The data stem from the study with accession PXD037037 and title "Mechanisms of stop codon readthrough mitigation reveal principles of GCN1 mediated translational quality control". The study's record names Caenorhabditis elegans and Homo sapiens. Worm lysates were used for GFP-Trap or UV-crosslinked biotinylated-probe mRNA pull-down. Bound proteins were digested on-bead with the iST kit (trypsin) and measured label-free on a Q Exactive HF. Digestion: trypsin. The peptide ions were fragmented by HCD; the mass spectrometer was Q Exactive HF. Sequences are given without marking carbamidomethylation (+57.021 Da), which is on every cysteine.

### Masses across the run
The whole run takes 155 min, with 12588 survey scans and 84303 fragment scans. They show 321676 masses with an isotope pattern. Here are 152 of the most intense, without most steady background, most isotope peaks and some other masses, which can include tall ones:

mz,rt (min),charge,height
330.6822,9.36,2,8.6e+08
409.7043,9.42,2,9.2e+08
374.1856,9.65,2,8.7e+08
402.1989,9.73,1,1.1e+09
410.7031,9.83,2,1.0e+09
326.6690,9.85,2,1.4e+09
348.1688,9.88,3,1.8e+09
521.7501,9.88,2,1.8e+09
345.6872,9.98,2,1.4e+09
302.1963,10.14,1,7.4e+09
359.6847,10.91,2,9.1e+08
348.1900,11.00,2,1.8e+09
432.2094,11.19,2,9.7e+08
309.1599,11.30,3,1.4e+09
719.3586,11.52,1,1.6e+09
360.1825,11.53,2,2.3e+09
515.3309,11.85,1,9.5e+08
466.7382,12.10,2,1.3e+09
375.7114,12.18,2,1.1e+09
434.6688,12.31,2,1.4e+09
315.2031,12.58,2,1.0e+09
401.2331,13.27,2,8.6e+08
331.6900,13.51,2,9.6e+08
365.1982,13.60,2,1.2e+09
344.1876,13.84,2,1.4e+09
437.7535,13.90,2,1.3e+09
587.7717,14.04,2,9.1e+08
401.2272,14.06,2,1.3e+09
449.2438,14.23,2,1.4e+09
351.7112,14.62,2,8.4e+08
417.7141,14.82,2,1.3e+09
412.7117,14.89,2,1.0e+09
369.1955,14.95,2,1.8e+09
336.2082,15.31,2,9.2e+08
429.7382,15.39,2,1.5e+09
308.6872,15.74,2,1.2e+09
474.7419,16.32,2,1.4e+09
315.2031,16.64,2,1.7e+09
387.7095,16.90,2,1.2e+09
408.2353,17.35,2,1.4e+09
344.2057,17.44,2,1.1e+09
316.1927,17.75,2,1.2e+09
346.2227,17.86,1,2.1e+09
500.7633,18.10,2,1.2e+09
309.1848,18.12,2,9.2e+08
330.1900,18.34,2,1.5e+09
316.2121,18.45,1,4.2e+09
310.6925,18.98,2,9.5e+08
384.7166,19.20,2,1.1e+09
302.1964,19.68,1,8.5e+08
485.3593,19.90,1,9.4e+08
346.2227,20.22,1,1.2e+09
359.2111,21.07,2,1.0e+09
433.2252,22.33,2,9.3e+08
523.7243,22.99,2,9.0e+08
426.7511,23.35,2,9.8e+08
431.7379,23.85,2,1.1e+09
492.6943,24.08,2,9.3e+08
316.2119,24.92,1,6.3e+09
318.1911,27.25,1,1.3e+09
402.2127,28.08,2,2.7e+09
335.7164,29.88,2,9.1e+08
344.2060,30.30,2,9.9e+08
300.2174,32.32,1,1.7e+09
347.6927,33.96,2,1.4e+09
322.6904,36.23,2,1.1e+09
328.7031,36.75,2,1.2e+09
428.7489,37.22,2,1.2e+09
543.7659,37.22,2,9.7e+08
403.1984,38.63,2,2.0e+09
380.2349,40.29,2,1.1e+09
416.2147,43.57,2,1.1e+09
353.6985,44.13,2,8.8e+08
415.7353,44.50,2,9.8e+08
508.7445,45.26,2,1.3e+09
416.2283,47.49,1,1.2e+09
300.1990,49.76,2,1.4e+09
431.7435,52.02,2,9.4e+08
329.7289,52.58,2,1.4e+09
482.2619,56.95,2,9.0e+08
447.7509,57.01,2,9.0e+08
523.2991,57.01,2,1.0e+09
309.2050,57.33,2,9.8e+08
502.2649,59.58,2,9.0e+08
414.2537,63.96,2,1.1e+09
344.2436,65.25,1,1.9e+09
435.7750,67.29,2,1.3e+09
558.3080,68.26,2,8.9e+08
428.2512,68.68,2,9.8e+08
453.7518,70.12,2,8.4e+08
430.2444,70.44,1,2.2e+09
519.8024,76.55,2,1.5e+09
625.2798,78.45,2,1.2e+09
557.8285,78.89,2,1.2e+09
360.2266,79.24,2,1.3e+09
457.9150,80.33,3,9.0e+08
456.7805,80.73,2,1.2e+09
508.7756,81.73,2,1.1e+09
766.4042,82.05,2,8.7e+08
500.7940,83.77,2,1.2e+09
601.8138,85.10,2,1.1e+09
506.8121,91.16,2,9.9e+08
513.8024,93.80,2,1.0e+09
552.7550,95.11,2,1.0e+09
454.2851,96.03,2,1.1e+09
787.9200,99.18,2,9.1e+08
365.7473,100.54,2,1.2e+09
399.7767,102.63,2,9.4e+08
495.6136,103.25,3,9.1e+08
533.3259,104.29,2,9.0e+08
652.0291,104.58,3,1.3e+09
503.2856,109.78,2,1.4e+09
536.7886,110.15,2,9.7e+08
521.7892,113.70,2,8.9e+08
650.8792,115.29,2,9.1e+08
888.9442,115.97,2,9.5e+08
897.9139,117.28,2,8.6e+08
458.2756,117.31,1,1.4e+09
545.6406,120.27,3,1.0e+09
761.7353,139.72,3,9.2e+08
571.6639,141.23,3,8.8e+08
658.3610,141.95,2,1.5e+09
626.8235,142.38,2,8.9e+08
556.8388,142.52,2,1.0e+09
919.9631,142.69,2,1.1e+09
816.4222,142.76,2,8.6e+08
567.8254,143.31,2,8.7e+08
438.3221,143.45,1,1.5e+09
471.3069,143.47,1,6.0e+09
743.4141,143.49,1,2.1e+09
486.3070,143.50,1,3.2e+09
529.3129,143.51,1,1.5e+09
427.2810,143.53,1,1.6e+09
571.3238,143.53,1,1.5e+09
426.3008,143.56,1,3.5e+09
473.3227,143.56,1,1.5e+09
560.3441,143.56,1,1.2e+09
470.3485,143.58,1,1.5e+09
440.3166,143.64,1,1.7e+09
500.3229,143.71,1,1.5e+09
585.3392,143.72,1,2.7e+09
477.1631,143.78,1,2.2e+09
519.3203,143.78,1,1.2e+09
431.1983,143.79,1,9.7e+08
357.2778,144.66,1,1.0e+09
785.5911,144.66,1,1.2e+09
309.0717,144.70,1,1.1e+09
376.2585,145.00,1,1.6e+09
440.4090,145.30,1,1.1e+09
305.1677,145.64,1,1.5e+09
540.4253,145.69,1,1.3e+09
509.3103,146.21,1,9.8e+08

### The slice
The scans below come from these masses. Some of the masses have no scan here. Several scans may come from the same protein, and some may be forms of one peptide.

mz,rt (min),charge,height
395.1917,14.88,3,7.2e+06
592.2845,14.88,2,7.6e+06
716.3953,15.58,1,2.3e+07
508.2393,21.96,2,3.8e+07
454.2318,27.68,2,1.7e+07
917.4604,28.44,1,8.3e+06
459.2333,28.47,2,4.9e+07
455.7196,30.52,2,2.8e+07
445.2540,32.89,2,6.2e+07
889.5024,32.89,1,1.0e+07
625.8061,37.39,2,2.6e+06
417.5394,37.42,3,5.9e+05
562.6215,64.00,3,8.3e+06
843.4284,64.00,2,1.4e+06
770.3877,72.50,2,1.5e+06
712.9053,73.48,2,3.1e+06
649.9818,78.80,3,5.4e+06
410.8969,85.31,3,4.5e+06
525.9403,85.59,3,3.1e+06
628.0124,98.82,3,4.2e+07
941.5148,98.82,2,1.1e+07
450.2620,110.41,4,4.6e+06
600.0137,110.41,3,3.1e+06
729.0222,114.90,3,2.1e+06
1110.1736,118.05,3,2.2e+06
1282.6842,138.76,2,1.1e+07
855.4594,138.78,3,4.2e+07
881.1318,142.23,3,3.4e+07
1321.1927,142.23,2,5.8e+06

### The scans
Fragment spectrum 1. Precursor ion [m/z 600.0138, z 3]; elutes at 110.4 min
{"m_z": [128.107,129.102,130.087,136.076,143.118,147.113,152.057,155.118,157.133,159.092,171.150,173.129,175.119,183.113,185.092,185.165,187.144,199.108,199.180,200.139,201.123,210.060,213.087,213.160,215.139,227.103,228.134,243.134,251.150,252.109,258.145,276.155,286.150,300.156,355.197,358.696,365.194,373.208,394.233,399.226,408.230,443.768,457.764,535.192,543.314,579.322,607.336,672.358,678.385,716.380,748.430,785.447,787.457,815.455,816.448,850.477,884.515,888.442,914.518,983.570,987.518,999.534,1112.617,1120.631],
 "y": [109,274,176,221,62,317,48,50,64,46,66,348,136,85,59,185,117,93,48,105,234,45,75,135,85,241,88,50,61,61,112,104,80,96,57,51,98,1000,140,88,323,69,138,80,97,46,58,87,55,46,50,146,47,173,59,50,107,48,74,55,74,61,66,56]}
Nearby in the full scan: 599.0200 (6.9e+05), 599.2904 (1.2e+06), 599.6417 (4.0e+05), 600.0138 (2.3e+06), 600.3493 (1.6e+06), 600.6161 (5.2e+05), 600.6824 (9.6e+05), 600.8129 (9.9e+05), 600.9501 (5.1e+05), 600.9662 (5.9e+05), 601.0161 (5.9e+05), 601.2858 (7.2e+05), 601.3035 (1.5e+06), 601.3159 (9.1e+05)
Top candidate: VTLNHLHVVLEGIPEK
Estimated probability: 0.99
Protein: Nuclear anchorage protein 1 (anc-1, Q9N4M4)
Peak identities: 373.208 is y3, 173.129 is a2, 408.230 is b7 2+, 147.113 is y1, 129.102 is y1-H2O, 227.103 is internal PE, 201.123 is b2, 185.165 is internal VL-CO, 130.087 is y1-NH3, 815.455 is b7, 785.447 is y7, 457.764 is b8 2+, 213.160 is internal VL, 187.144 is internal TL-CO, 258.145 is y2-H2O, 884.515 is y8, 200.139 is internal LN-CO, 276.155 is y2, 365.194 is internal LNH, 543.314 is y5, 300.156 is internal LEG, 199.108 is internal PE-CO, 228.134 is internal LN, 399.226 is b7-H2O 2+, 672.358 is y6, 183.113 is b2-H2O, 215.139 is internal TL, 914.518 is b8, 252.109 is internal NH, 251.150 is internal HL, 355.197 is y3-H2O, 1120.631 is y10, 983.570 is y9, 678.385 is b6, 243.134 is internal LE, 787.457 is a7

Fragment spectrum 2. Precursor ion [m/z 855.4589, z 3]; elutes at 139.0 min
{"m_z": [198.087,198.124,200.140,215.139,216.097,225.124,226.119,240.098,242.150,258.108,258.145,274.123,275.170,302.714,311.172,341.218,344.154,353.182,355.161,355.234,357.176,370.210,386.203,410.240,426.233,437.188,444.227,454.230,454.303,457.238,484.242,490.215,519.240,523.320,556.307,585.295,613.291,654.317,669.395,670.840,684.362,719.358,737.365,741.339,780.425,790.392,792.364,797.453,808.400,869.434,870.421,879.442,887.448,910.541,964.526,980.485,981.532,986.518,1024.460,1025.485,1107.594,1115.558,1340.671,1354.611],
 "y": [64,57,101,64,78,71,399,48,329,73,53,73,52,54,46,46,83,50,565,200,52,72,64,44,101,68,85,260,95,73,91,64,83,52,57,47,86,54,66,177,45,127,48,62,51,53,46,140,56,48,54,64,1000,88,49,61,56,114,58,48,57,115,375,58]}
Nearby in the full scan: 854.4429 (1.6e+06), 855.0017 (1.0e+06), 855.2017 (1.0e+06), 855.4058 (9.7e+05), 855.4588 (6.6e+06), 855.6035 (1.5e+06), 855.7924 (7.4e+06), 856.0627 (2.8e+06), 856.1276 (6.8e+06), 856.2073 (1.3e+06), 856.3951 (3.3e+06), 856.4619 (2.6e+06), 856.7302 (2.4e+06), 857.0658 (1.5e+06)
Top candidate: LQLVSQQLQSVPQEVPASLDEQK
Estimated probability: 0.99
Protein: Nuclear anchorage protein 1 (anc-1, Q9N4M4)
Peak identities: 887.448 is y8, 355.161 is internal PQE, 226.119 is internal PQ, 1340.671 is y12, 242.150 is b2, 454.230 is internal VPQE, 355.234 is b3, 670.840 is y12 2+, 797.453 is b7, 719.358 is y6, 1115.558 is y10, 986.518 is y9, 454.303 is b4, 484.242 is internal PASLD, 910.541 is b8, 444.227 is y8 2+, 519.240 is y4, 344.154 is internal SQQ, 216.097 is internal SQ, 258.108 is internal QE, 457.238 is internal SQQL, 370.210 is internal QQL, 225.124 is b2-NH3, 669.395 is b6, 386.203 is y3-H2O, 198.087 is internal SQ-H2O, 198.124 is internal PQ-CO, 870.421 is y8-NH3, 258.145 is y2-NH3, 790.392 is y7, 523.320 is b5-H2O, 357.176 is internal QEV, 275.170 is y2, 780.425 is b7-NH3, 240.098 is internal QE-H2O, 869.434 is y8-H2O, 341.218 is internal QLV

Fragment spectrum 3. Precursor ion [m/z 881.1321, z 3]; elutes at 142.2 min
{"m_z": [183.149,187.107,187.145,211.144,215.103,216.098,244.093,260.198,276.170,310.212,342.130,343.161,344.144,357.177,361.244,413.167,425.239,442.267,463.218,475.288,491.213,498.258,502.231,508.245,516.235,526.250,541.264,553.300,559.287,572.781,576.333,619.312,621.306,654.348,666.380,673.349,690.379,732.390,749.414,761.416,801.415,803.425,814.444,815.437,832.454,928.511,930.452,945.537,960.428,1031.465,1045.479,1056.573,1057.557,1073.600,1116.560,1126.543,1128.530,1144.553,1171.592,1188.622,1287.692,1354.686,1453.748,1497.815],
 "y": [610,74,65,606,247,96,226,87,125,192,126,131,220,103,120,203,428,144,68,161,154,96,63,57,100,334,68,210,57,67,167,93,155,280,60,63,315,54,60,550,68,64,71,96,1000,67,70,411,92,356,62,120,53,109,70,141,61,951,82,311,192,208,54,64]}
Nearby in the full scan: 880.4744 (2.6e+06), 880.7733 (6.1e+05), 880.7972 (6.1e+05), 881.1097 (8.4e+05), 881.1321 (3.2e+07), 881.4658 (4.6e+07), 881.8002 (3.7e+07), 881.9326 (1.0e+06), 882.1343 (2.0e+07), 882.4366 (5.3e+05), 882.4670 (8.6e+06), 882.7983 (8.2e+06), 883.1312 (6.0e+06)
Top candidate: VDEFKPEDALPIVDQLAANTNTLK
Estimated probability: 0.99
Protein: Nuclear anchorage protein 1 (anc-1, Q9N4M4)
Peak identities: 832.454 is y8, 1144.553 is b10, 183.149 is internal LP-CO, 211.144 is internal LP, 761.416 is y7, 425.239 is internal PIVD, 945.537 is y9, 1031.465 is b9, 526.250 is internal PEDAL, 690.379 is y6, 1188.622 is y11, 215.103 is b2, 244.093 is internal DQ, 344.144 is b3, 553.300 is internal PIVDQ, 1354.686 is b12, 413.167 is internal PEDA, 310.212 is internal PIV, 1287.692 is y12, 576.333 is y5, 475.288 is y4, 621.306 is b11 2+, 491.213 is b4, 1126.543 is b10-H2O, 343.161 is internal VDQ, 342.130 is internal PED, 276.170 is internal FK, 1056.573 is y10-NH3, 361.244 is y3, 1073.600 is y10, 357.177 is internal DQL, 516.235 is b9 2+, 216.098 is internal NT, 815.437 is y8-NH3, 619.312 is b5, 960.428 is b8, 260.198 is y2, 1171.592 is y11-NH3, 187.107 is a2, 814.444 is y8-H2O, 1116.560 is a10, 463.218 is a4, 572.781 is b10 2+, 928.511 is y9-NH3, 1497.815 is y14, 673.349 is y6-NH3, 749.414 is y14 2+, 666.380 is internal PIVDQL, 1453.748 is b13

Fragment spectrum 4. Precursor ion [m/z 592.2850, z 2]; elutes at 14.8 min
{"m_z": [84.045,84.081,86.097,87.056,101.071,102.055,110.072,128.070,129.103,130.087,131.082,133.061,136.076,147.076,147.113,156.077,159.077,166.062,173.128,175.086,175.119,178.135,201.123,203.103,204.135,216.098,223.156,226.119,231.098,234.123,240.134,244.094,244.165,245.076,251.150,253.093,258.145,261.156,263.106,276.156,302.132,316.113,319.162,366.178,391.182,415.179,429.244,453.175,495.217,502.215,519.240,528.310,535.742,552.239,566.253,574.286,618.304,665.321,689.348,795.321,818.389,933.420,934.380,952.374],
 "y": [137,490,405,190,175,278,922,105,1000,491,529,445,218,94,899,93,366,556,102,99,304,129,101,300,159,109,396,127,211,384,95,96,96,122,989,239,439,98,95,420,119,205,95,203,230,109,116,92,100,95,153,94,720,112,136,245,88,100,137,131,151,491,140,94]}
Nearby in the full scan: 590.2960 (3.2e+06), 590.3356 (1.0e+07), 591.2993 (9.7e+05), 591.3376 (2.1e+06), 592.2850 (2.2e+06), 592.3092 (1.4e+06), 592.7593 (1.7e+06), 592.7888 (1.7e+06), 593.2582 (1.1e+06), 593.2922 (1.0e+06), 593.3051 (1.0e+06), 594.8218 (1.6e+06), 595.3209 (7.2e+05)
Top candidate: LHDEAVQDEK
Estimated probability: 0.99
Protein: Nuclear anchorage protein 1 (anc-1, Q9N4M4)
Peak identities: 129.103 is y1-H2O, 251.150 is b2, 110.072 is imm(H), 147.113 is y1, 535.742 is y9 2+, 933.420 is y8, 130.087 is y1-NH3, 84.081 is imm(K-NH3), 258.145 is y2-H2O, 276.156 is y2, 86.097 is imm(L/I), 223.156 is a2, 102.055 is imm(E), 253.093 is internal HD, 391.182 is y3, 316.113 is internal DEA, 366.178 is b3, 101.071 is imm(Q), 519.240 is y4, 818.389 is y7, 689.348 is y6, 84.045 is imm(E-H2O), 566.253 is b5, 245.076 is internal DE, 415.179 is internal DEAV, 216.098 is internal QD-CO, 495.217 is b4, 665.321 is b6, 244.094 is internal QD, 502.215 is y4-NH3, 453.175 is internal HDEA, 618.304 is y5

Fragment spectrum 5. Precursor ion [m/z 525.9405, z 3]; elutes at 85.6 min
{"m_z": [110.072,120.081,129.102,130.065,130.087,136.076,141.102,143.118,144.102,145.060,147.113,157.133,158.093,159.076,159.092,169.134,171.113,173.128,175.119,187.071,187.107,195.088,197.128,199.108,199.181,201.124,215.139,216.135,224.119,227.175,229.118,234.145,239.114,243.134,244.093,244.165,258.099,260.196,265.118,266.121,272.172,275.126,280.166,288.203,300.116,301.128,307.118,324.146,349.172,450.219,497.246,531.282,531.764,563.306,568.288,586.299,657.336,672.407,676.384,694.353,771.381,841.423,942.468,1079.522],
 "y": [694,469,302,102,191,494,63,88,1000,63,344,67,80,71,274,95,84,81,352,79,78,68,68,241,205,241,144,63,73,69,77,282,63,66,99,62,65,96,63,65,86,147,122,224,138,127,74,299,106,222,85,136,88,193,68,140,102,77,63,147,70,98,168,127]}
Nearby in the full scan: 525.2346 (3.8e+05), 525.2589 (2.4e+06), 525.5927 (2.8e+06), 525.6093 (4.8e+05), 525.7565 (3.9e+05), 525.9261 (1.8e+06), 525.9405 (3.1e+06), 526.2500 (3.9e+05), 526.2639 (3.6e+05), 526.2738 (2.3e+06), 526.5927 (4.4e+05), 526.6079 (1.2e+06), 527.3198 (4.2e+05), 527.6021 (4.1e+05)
Top candidate: HYLTAANELITDSK
Estimated probability: 0.99
Protein: Nuclear anchorage protein 1 (anc-1, Q9N4M4)
Peak identities: 110.072 is imm(H), 136.076 is imm(Y), 147.113 is y1, 129.102 is y1-H2O, 234.145 is y2, 450.219 is y4, 563.306 is y5, 130.087 is y1-NH3, 586.299 is b5, 531.282 is y10 2+, 301.128 is b2, 349.172 is y3, 657.336 is b6, 497.246 is b4-H2O, 771.381 is b7, 568.288 is b5-H2O, 676.384 is y6, 216.135 is y2-H2O

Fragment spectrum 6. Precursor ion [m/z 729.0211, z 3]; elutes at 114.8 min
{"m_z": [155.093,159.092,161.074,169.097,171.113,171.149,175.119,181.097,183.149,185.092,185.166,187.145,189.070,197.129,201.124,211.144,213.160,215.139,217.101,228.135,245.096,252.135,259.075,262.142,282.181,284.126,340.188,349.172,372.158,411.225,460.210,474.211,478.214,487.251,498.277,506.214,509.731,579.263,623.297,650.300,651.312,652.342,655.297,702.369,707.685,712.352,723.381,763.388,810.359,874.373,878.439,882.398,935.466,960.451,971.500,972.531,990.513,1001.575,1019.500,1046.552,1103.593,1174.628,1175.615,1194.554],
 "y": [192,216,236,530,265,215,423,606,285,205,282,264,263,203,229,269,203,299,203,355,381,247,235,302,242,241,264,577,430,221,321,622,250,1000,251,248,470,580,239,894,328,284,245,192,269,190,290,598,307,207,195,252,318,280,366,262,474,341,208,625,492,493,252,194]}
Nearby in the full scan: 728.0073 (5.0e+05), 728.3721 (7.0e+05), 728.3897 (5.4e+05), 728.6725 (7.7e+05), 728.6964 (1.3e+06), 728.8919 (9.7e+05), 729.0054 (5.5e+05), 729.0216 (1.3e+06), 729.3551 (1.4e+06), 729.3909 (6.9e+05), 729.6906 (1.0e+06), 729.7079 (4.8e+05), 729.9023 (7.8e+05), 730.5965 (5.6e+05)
Top candidate: M[+15.9949]PADSLNEHALNLLATESDK
Estimated probability: 0.99
Protein: Nuclear anchorage protein 1 (anc-1, Q9N4M4)
Peak identities: 487.251 is y9-NH3 2+, 650.300 is y6, 181.097 is b2-CH4SO, 763.388 is y7, 579.263 is y5, 349.172 is y3, 1174.628 is y11, 1103.593 is y10, 990.513 is y9, 245.096 is b2, 460.210 is y4-H2O, 935.466 is y17 2+, 810.359 is b8-CH4SO, 262.142 is y2, 707.685 is precursor-CH4SO 3+, 478.214 is y4, 506.214 is b9 2+, 252.135 is b3-CH4SO, 655.297 is b12 2+, 284.126 is internal PAD, 1019.500 is y19 2+, 217.101 is a2, 712.352 is y13-NH3 2+

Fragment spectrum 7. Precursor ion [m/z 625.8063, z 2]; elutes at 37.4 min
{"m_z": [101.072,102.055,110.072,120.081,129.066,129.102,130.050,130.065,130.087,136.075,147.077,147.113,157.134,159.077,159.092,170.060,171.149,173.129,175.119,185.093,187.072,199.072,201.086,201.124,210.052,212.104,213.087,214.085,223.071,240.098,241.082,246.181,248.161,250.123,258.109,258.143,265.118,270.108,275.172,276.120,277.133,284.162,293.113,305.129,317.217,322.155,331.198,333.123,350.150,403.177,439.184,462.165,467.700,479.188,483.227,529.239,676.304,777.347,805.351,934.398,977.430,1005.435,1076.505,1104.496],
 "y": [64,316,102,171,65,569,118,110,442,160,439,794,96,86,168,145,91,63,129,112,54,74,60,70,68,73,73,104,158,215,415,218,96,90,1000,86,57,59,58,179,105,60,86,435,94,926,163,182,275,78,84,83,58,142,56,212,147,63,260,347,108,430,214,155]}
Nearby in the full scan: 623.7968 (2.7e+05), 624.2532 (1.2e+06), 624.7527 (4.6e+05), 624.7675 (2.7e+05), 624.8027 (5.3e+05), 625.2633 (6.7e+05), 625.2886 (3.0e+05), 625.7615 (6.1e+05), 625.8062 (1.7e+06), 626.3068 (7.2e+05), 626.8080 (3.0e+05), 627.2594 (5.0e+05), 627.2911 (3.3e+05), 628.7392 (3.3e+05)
Top candidate: RQEDFEEAVK
Estimated probability: 0.99
Protein: Nuclear anchorage protein 1 (anc-1, Q9N4M4)
Peak identities: 147.113 is y1, 129.102 is y1-H2O, 130.087 is y1-NH3, 1005.435 is b8, 934.398 is b7, 102.055 is imm(E), 805.351 is b6, 246.181 is y2, 1076.505 is y9-H2O, 529.239 is b4, 120.081 is imm(F), 1104.496 is b9, 676.304 is b5, 977.430 is a8, 317.217 is y3, 403.177 is b6 2+, 101.072 is imm(Q), 467.700 is b7 2+

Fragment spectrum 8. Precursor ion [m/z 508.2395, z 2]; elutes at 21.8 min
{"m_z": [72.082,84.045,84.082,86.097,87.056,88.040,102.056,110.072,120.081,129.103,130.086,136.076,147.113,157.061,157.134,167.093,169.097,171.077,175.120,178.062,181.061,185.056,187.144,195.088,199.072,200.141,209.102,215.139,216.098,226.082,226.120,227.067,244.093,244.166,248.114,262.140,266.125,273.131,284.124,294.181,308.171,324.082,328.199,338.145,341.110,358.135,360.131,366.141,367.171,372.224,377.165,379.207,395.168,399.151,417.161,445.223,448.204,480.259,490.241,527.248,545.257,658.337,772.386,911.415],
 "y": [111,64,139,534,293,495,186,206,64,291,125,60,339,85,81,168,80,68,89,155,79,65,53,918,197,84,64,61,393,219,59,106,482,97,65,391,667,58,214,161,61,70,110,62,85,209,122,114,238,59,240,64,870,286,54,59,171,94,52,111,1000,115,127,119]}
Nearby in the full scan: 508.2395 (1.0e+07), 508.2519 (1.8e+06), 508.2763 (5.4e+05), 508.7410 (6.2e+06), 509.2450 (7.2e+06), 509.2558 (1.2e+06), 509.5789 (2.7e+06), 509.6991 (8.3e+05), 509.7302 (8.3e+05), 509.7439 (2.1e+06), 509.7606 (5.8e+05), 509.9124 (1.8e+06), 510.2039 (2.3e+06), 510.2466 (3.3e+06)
Top candidate: NENLPADDK
Estimated probability: 0.99
Protein: Nuclear anchorage protein 1 (anc-1, Q9N4M4)
Peak identities: 545.257 is y5, 86.097 is imm(L/I), 88.040 is imm(D), 244.093 is b2, 216.098 is a2, 262.140 is y2, 147.113 is y1, 87.056 is a1, 129.103 is y1-H2O, 399.151 is internal PADD, 377.165 is y3, 226.082 is b2-H2O, 284.124 is internal PAD, 358.135 is b3, 102.056 is imm(E), 448.204 is y4, 84.082 is imm(K-NH3), 772.386 is y7, 130.086 is y1-NH3, 658.337 is y6, 527.248 is y5-H2O, 227.067 is b2-NH3, 341.110 is b3-NH3, 84.045 is imm(E-H2O), 273.131 is y5 2+

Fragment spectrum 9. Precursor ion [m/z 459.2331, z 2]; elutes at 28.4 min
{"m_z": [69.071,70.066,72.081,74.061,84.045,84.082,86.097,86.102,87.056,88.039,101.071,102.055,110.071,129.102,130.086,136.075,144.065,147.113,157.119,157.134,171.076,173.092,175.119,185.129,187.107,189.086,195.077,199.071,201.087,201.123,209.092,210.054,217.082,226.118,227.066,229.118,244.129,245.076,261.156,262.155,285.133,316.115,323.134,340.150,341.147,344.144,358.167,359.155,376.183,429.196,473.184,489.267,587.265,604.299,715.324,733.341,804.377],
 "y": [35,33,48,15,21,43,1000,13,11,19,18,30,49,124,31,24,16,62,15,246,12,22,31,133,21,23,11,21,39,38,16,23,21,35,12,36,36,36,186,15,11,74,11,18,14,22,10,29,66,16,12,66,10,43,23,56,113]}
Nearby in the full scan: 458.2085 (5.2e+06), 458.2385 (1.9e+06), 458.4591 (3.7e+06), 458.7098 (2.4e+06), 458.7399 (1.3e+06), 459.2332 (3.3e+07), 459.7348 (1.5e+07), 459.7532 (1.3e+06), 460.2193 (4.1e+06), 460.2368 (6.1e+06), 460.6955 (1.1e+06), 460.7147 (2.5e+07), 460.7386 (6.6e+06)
Top candidate: IAEDLDNK
Estimated probability: 0.99
Protein: Nuclear anchorage protein 1 (anc-1, Q9N4M4)
Peak identities: 86.097 is imm(L/I), 157.134 is a2, 261.156 is y2, 185.129 is b2, 129.102 is y1-H2O, 804.377 is y7, 316.115 is internal AED, 489.267 is y4, 376.183 is y3, 147.113 is y1, 733.341 is y6, 604.299 is y5, 84.082 is imm(K-NH3), 201.087 is internal AE, 201.123 is internal DL-CO, 244.129 is y2-NH3, 245.076 is internal ED, 229.118 is internal DL, 130.086 is y1-NH3, 102.055 is imm(E), 359.155 is y3-NH3, 715.324 is y6-H2O, 173.092 is internal AE-CO, 344.144 is internal DLD, 217.082 is internal ED-CO, 84.045 is imm(E-H2O), 88.039 is imm(D), 429.196 is b4, 227.066 is internal ED-H2O, 87.056 is imm(N), 358.167 is y3-H2O, 587.265 is y5-NH3

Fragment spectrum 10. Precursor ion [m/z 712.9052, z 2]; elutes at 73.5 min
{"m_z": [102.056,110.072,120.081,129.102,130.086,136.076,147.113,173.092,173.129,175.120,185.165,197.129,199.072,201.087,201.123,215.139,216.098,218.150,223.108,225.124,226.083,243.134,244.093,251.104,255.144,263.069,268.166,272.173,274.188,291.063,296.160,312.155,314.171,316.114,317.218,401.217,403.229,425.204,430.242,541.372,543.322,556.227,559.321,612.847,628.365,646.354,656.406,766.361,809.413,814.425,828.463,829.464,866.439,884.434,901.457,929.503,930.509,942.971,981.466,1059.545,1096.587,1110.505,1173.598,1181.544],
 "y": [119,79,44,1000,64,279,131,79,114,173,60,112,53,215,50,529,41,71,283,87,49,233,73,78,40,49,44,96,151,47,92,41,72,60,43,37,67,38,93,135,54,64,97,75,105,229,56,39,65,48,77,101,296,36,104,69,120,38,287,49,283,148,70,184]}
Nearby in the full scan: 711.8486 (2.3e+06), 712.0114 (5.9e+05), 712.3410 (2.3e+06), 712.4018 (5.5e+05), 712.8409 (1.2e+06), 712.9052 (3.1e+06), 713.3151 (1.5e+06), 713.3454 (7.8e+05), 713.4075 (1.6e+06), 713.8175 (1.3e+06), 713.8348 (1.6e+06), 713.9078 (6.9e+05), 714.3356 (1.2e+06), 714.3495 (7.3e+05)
Top candidate: SLKPEEAEPLLAK
Estimated probability: 0.80
Protein: Nuclear anchorage protein 1 (anc-1, Q9N4M4), if the peptide is right
Peak identities: 129.102 is y1-H2O, 1096.587 is y10, 541.372 is y5, 147.113 is y1, 102.056 is imm(E), 173.129 is a2, 612.847 is y11 2+, 218.150 is y2, 130.086 is y1-NH3, 201.123 is b2, 884.434 is b8

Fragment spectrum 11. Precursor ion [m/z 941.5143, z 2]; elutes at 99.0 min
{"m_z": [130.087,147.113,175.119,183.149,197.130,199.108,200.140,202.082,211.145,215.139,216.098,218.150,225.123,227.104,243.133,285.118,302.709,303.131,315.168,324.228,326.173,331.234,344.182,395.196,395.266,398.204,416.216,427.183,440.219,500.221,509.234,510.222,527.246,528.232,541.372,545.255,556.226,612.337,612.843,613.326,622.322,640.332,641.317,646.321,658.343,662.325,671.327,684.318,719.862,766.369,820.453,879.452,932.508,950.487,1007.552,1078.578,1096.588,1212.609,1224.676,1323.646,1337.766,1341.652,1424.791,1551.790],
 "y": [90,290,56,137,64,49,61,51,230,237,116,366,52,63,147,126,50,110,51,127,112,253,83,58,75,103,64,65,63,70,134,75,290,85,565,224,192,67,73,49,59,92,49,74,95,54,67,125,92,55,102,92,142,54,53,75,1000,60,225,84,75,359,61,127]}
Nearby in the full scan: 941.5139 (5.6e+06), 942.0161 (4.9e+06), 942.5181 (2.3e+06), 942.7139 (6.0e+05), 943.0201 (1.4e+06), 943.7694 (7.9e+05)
Top candidate: EITNSLKPEEAEPLLAK
Estimated probability: 0.99
Protein: Nuclear anchorage protein 1 (anc-1, Q9N4M4)
Peak identities: 1096.588 is y10, 541.372 is y5, 218.150 is y2, 1341.652 is b12, 147.113 is y1, 527.246 is b5-H2O, 331.234 is y3, 215.139 is a2, 211.145 is internal PL, 1224.676 is y11, 545.255 is b5, 556.226 is internal PEEAE, 243.133 is b2, 932.508 is precursor-H2O 2+, 183.149 is internal PL-CO, 324.228 is internal PLL, 1551.790 is b14, 285.118 is internal TNS-H2O, 216.098 is internal TN, 326.173 is b3-H2O, 303.131 is internal TNS, 820.453 is y15 2+, 658.343 is b6, 640.332 is b6-H2O, 719.862 is b13 2+, 130.087 is y1-NH3, 528.232 is b5-NH3, 1323.646 is b12-H2O, 344.182 is b3, 1337.766 is y12, 1078.578 is y10-H2O, 395.266 is internal PLLA, 612.843 is y11 2+, 671.327 is b12 2+, 427.183 is internal PEEA, 416.216 is internal ITNS, 227.104 is internal PE, 440.219 is b4-H2O, 200.140 is y2-H2O, 1424.791 is y13, 1212.609 is b11, 662.325 is b12-H2O 2+, 225.123 is b2-H2O, 202.082 is internal NS, 315.168 is internal NSL, 199.108 is internal PE-CO, 641.317 is b6-NH3

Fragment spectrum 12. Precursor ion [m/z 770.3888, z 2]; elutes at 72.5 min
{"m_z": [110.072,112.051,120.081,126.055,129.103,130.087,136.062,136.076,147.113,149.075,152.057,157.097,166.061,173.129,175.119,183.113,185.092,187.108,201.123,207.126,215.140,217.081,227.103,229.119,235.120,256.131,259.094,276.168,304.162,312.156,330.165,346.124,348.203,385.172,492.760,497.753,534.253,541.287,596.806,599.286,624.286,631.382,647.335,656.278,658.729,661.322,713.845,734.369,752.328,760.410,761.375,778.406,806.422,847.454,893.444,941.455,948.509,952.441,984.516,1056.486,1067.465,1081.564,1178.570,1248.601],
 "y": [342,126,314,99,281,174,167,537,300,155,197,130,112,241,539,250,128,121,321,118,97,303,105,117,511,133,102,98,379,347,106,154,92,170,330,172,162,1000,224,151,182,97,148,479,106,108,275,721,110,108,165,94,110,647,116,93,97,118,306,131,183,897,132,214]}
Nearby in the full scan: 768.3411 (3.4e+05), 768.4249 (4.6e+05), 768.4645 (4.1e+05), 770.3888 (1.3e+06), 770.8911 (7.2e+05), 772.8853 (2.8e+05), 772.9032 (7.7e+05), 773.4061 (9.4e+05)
Top candidate: ISEEPHLSLTEER
Estimated probability: 0.99
Protein: Nuclear anchorage protein 1 (anc-1, Q9N4M4)
Peak identities: 541.287 is y9 2+, 1081.564 is y9, 734.369 is y6, 847.454 is y7, 175.119 is y1, 235.120 is internal PH, 304.162 is y2, 312.156 is b3-H2O, 110.072 is imm(H), 492.760 is y8 2+, 201.123 is b2, 984.516 is y8, 217.081 is internal SE, 713.845 is y12 2+, 183.113 is b2-H2O, 173.129 is a2, 596.806 is y10-H2O 2+, 761.375 is precursor-H2O 2+, 534.253 is y4, 346.124 is internal SEE, 647.335 is y5, 207.126 is internal PH-CO, 893.444 is b8, 661.322 is y11-H2O 2+, 330.165 is b3, 227.103 is internal EP, 259.094 is internal EE, 215.140 is internal LT, 348.203 is internal PHL

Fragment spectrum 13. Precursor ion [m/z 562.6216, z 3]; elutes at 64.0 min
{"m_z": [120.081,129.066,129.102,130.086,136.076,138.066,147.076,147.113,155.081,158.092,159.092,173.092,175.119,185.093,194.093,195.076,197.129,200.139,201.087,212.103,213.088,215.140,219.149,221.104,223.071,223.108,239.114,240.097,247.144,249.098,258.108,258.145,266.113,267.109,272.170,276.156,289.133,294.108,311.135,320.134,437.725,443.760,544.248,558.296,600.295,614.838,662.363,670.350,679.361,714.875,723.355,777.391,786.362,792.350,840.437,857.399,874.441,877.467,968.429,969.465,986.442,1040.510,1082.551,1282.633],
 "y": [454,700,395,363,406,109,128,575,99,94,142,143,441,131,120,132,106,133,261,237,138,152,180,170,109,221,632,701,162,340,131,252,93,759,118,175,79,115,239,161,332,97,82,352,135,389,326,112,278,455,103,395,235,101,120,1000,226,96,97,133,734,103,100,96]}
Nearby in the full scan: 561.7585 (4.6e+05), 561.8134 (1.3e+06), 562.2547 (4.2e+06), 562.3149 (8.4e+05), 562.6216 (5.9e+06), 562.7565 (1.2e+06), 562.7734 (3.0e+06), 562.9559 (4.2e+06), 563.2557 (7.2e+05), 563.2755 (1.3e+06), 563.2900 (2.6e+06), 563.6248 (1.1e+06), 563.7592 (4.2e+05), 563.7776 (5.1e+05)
Top candidate: EQAEINDRLNNLEK
Estimated probability: 0.99
Protein: Nuclear anchorage protein 1 (anc-1, Q9N4M4)
Peak identities: 240.097 is b2-H2O, 147.113 is y1, 714.875 is y12 2+, 129.102 is y1-H2O, 614.838 is y10 2+, 130.086 is y1-NH3, 558.296 is y9 2+, 679.361 is y11 2+, 258.145 is y2-H2O, 311.135 is b3-H2O, 276.156 is y2, 600.295 is y5-NH3, 258.108 is b2, 670.350 is y11-H2O 2+, 443.760 is y7 2+

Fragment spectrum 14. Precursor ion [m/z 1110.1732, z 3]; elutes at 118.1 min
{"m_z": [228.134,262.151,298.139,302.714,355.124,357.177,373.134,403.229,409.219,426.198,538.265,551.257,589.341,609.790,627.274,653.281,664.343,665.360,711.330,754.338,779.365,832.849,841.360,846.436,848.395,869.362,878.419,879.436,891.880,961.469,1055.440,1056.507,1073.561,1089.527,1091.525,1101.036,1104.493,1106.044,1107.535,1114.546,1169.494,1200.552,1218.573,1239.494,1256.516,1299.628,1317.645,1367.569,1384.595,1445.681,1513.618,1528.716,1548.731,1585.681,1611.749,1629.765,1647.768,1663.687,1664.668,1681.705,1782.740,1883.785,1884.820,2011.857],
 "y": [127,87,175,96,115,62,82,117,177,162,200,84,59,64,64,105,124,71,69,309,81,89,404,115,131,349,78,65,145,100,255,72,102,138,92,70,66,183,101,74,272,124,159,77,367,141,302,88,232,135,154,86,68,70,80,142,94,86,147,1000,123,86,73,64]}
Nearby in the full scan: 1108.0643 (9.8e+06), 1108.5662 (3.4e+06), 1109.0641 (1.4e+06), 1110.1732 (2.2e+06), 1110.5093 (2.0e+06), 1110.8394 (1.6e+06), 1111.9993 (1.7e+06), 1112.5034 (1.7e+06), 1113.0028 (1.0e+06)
Top candidate: EDQPLQHIQEVQTTPAEQSNWDTDEFSR
Estimated probability: 0.99
Protein: Nuclear anchorage protein 1 (anc-1, Q9N4M4)
Peak identities: 1681.705 is y14, 841.360 is y14 2+, 1256.516 is y10, 869.362 is y7, 754.338 is y6, 1317.645 is b11, 1169.494 is y9, 1055.440 is y8, 1384.595 is y11, 538.265 is y4, 409.219 is y3, 298.139 is internal PAE, 426.198 is internal PAEQ, 1218.573 is b10, 1513.618 is y12, 1664.668 is y14-NH3, 891.880 is y15 2+, 1629.765 is b14-H2O, 1299.628 is b11-H2O, 1089.527 is b9, 1445.681 is b12, 848.395 is b7, 228.134 is internal VQ, 1200.552 is b10-H2O, 1782.740 is y15, 355.124 is b3-H2O, 653.281 is y5, 961.469 is b8, 1647.768 is b14, 832.849 is y14-NH3 2+, 1367.569 is y11-NH3, 262.151 is y2, 1883.785 is y16, 1528.716 is b13-H2O, 1663.687 is y14-H2O, 373.134 is b3, 1239.494 is y10-NH3, 711.330 is b6, 1104.493 is precursor-NH3 3+, 609.790 is b10 2+, 2011.857 is y17, 627.274 is internal PAEQSN, 357.177 is internal QEV, 589.341 is internal PLQHI

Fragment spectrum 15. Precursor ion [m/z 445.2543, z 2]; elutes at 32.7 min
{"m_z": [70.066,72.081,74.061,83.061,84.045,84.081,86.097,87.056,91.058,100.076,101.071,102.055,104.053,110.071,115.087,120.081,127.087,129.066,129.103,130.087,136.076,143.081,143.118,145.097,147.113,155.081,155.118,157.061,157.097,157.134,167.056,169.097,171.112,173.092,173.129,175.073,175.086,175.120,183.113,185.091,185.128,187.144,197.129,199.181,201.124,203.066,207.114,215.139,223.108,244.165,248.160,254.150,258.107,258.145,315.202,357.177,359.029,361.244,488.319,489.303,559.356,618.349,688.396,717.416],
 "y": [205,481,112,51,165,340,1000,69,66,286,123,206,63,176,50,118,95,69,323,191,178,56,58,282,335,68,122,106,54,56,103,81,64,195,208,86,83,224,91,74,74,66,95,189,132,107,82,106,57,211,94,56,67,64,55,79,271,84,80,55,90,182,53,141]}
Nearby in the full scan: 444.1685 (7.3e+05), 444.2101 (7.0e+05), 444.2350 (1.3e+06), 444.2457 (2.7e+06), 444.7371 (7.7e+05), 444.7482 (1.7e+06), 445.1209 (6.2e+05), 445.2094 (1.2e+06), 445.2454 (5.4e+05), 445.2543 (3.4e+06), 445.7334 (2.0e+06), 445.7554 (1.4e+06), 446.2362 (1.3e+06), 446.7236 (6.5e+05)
Top candidate: ATVEQLTK
Estimated probability: 0.99
Protein: Nuclear anchorage protein 1 (anc-1, Q9N4M4)
Peak identities: 86.097 is imm(L/I), 72.081 is imm(V), 84.081 is imm(K-NH3), 147.113 is y1, 129.103 is y1-H2O, 145.097 is a2, 244.165 is a3, 102.055 is imm(E), 173.092 is b2, 130.087 is y1-NH3, 618.349 is y5, 84.045 is imm(E-H2O), 717.416 is y6, 101.071 is imm(Q), 74.061 is imm(T), 248.160 is y2, 361.244 is y3, 357.177 is internal VEQ, 155.081 is b2-H2O, 254.150 is b3-H2O, 489.303 is y4

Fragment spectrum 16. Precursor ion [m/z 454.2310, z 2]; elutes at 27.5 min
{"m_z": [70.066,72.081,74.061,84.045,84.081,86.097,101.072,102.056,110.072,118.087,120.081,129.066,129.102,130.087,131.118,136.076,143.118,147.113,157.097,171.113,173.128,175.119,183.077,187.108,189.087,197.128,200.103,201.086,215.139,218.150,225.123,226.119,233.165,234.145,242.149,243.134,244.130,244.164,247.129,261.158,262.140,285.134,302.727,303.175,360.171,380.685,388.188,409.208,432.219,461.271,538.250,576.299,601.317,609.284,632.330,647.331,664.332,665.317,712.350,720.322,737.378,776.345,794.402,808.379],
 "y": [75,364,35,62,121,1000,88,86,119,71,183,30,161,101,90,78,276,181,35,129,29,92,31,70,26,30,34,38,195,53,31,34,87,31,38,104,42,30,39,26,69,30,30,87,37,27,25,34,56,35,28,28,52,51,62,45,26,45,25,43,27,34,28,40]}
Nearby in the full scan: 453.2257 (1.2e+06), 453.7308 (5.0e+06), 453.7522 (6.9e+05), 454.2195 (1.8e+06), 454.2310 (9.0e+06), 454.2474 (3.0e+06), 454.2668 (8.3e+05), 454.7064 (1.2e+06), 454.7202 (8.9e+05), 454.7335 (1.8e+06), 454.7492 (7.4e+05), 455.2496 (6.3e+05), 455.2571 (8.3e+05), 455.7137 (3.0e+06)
Top candidate: VAQAEFDK
Estimated probability: 0.99
Protein: SH3 domain-containing GRB2-like protein B1 (CELE_F35A5.8, Q20005)
Peak identities: 72.081 is imm(V), 143.118 is a2, 120.081 is imm(F), 147.113 is y1, 129.102 is y1-H2O, 171.113 is b2, 84.081 is imm(K-NH3), 130.087 is y1-NH3, 101.072 is imm(Q), 102.056 is imm(E), 262.140 is y2, 84.045 is imm(E-H2O), 609.284 is y5, 720.322 is y6-NH3, 244.130 is y2-H2O, 808.379 is y7, 360.171 is y6-H2O 2+, 409.208 is y3, 538.250 is y4

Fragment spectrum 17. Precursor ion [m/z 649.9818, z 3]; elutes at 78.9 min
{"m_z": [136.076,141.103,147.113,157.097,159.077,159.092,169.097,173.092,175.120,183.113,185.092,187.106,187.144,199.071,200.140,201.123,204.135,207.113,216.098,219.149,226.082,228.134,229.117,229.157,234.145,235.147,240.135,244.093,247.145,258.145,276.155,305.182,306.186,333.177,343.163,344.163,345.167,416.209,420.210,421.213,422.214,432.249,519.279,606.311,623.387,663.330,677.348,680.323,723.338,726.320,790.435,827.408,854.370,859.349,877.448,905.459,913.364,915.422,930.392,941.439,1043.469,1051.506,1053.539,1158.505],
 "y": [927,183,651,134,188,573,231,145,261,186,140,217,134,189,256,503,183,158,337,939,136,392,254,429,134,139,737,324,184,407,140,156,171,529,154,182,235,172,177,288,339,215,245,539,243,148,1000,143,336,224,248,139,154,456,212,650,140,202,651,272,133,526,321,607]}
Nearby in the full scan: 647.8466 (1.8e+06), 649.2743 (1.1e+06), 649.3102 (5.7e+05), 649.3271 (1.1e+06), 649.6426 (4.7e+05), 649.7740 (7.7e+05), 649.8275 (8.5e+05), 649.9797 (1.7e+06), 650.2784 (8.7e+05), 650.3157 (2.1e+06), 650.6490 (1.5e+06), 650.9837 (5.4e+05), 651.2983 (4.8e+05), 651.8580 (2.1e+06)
Top candidate: NEQDRTDAIDIASSVGEK
Estimated probability: 0.99
Protein: Nuclear anchorage protein 1 (anc-1, Q9N4M4)
Peak identities: 677.348 is y7, 930.392 is b8, 147.113 is y1, 905.459 is y9, 1158.505 is b10, 606.311 is y6, 333.177 is y3, 859.349 is b7, 258.145 is y2-H2O, 216.098 is a2, 244.093 is b2, 790.435 is y8, 519.279 is y5, 726.320 is b6-H2O, 432.249 is y4, 913.364 is b8-NH3, 276.155 is y2, 226.082 is b2-H2O, 1043.469 is b9

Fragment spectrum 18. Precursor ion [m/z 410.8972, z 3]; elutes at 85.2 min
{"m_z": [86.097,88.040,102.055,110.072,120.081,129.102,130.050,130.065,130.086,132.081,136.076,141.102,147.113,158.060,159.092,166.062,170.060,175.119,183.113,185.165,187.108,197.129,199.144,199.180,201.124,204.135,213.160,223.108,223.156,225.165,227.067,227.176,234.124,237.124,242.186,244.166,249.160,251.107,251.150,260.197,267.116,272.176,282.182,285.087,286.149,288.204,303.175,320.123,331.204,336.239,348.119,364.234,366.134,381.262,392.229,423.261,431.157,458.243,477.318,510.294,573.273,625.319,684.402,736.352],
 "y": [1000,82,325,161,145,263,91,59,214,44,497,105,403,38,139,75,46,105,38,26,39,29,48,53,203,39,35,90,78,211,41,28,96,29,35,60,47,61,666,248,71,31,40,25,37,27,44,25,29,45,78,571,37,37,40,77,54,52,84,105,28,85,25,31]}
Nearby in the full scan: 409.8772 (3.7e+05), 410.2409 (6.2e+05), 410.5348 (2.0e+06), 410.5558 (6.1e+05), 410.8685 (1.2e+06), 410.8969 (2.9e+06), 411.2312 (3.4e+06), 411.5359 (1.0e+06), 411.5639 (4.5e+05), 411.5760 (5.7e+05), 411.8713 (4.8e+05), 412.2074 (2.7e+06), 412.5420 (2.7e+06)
Top candidate: LHIIEDSYLK
Estimated probability: 0.99
Protein: Nuclear anchorage protein 1 (anc-1, Q9N4M4)
Peak identities: 86.097 is imm(L/I), 251.150 is b2, 364.234 is b3, 136.076 is imm(Y), 147.113 is y1, 102.055 is imm(E), 129.102 is y1-H2O, 260.197 is y2, 130.086 is y1-NH3, 110.072 is imm(H), 510.294 is y4, 625.319 is y5, 477.318 is b4, 88.040 is imm(D), 223.156 is a2, 423.261 is y3, 199.180 is internal II-CO, 336.239 is a3, 242.186 is y2-H2O, 736.352 is y6-H2O, 227.176 is internal II

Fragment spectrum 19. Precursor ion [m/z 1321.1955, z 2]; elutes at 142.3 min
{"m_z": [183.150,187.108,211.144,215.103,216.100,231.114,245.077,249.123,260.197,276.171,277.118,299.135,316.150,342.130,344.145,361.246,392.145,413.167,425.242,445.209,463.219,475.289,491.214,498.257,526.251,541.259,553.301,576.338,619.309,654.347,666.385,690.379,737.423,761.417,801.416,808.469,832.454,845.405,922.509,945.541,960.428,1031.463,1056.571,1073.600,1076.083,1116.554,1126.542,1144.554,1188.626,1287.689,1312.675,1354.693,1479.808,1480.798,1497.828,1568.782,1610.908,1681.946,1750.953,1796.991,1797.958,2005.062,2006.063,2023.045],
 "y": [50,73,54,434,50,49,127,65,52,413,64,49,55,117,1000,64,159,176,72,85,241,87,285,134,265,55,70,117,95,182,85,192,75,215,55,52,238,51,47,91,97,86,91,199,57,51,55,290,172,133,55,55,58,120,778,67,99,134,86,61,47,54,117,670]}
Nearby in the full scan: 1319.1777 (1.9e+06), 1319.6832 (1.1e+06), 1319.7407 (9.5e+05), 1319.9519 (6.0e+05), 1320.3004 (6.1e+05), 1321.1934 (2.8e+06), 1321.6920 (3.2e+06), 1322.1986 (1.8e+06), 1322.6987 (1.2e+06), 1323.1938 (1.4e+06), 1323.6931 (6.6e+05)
Same neutral mass as scan 3, at another charge and at about the same time. The peaks in common include scan 3's y6, y7, y8, y9, y10, y11, y12 and y14.
Top candidate: VDEFKPEDALPIVDQLAANTNTLK
Estimated probability: 0.99
Protein: Nuclear anchorage protein 1 (anc-1, Q9N4M4)
Peak identities: 344.145 is b3, 1497.828 is y14, 215.103 is b2, 276.171 is internal FK, 1144.554 is b10, 491.214 is b4, 526.251 is internal PEDAL, 463.219 is a4, 832.454 is y8, 761.417 is y7, 1073.600 is y10, 690.379 is y6, 413.167 is internal PEDA, 1188.626 is y11, 392.145 is internal DEF, 1681.946 is y16, 1287.689 is y12, 245.077 is internal DE, 1480.798 is y14-NH3, 2006.063 is y19-NH3, 342.130 is internal PED, 576.338 is y5, 1610.908 is y15, 960.428 is b8, 619.309 is b5, 945.541 is y9, 1056.571 is y10-NH3, 475.289 is y4, 1031.463 is b9, 666.385 is internal PIVDQL, 187.108 is a2, 425.242 is internal PIVD, 553.301 is internal PIVDQ, 1568.782 is b14, 249.123 is internal EF-CO, 361.246 is y3, 277.118 is internal EF, 1796.991 is y17, 1479.808 is y14-H2O, 1076.083 is y20 2+, 316.150 is a3, 1354.693 is b12, 1126.542 is b10-H2O, 1312.675 is precursor-NH3 2+, 211.144 is internal LP, 2005.062 is y19-H2O, 260.197 is y2, 1116.554 is a10, 845.405 is b7, 216.100 is internal NT, 183.150 is internal LP-CO

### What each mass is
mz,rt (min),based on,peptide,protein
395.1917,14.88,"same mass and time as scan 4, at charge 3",LHDEAVQDEK,anc-1
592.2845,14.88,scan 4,LHDEAVQDEK,anc-1
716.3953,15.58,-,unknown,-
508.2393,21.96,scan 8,NENLPADDK,anc-1
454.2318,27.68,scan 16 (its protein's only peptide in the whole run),VAQAEFDK,SH3 domain-containing GRB2-like protein B1 (Q20005) (rests on one peptide)
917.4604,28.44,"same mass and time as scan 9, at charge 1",IAEDLDNK,anc-1
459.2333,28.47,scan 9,IAEDLDNK,anc-1
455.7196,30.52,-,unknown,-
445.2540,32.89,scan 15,ATVEQLTK,anc-1
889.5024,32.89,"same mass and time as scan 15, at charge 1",ATVEQLTK,anc-1
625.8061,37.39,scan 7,RQEDFEEAVK,anc-1
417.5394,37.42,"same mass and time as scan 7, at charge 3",RQEDFEEAVK,anc-1
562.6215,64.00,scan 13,EQAEINDRLNNLEK,anc-1
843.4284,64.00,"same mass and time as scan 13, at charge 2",EQAEINDRLNNLEK,anc-1
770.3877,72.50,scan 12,ISEEPHLSLTEER,anc-1
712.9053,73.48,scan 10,SLKPEEAEPLLAK (uncertain),"anc-1, if the peptide is right"
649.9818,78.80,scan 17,NEQDRTDAIDIASSVGEK,anc-1
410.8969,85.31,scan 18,LHIIEDSYLK,anc-1
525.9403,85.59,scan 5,HYLTAANELITDSK,anc-1
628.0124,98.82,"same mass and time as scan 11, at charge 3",EITNSLKPEEAEPLLAK,anc-1
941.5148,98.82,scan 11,EITNSLKPEEAEPLLAK,anc-1
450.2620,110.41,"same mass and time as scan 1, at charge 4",VTLNHLHVVLEGIPEK,anc-1
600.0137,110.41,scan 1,VTLNHLHVVLEGIPEK,anc-1
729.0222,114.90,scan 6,M[+15.9949]PADSLNEHALNLLATESDK,anc-1
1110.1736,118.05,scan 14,EDQPLQHIQEVQTTPAEQSNWDTDEFSR,anc-1
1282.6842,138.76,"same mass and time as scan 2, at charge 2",LQLVSQQLQSVPQEVPASLDEQK,anc-1
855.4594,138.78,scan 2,LQLVSQQLQSVPQEVPASLDEQK,anc-1
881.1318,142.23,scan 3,VDEFKPEDALPIVDQLAANTNTLK,anc-1
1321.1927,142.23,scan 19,VDEFKPEDALPIVDQLAANTNTLK,anc-1

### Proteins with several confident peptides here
- Scans 1, 2, 3, 4, 5, 6, 7, 8, 9, 11, 12, 13, 14, 15, 17, 18 and 19: 16 peptides of Nuclear anchorage protein 1 (anc-1, Q9N4M4). These scans cover residues 470-479, 1104-1117, 1507-1516, 1773-1806, 1830-1857, 2824-2843, 2883-2895, 2924-2933, 3058-3066, 3223-3230, 3273-3286, 3291-3314, 3371-3393, 3809-3816 and 3869-3885 of its 8545 residues. Scan 10 may belong here too.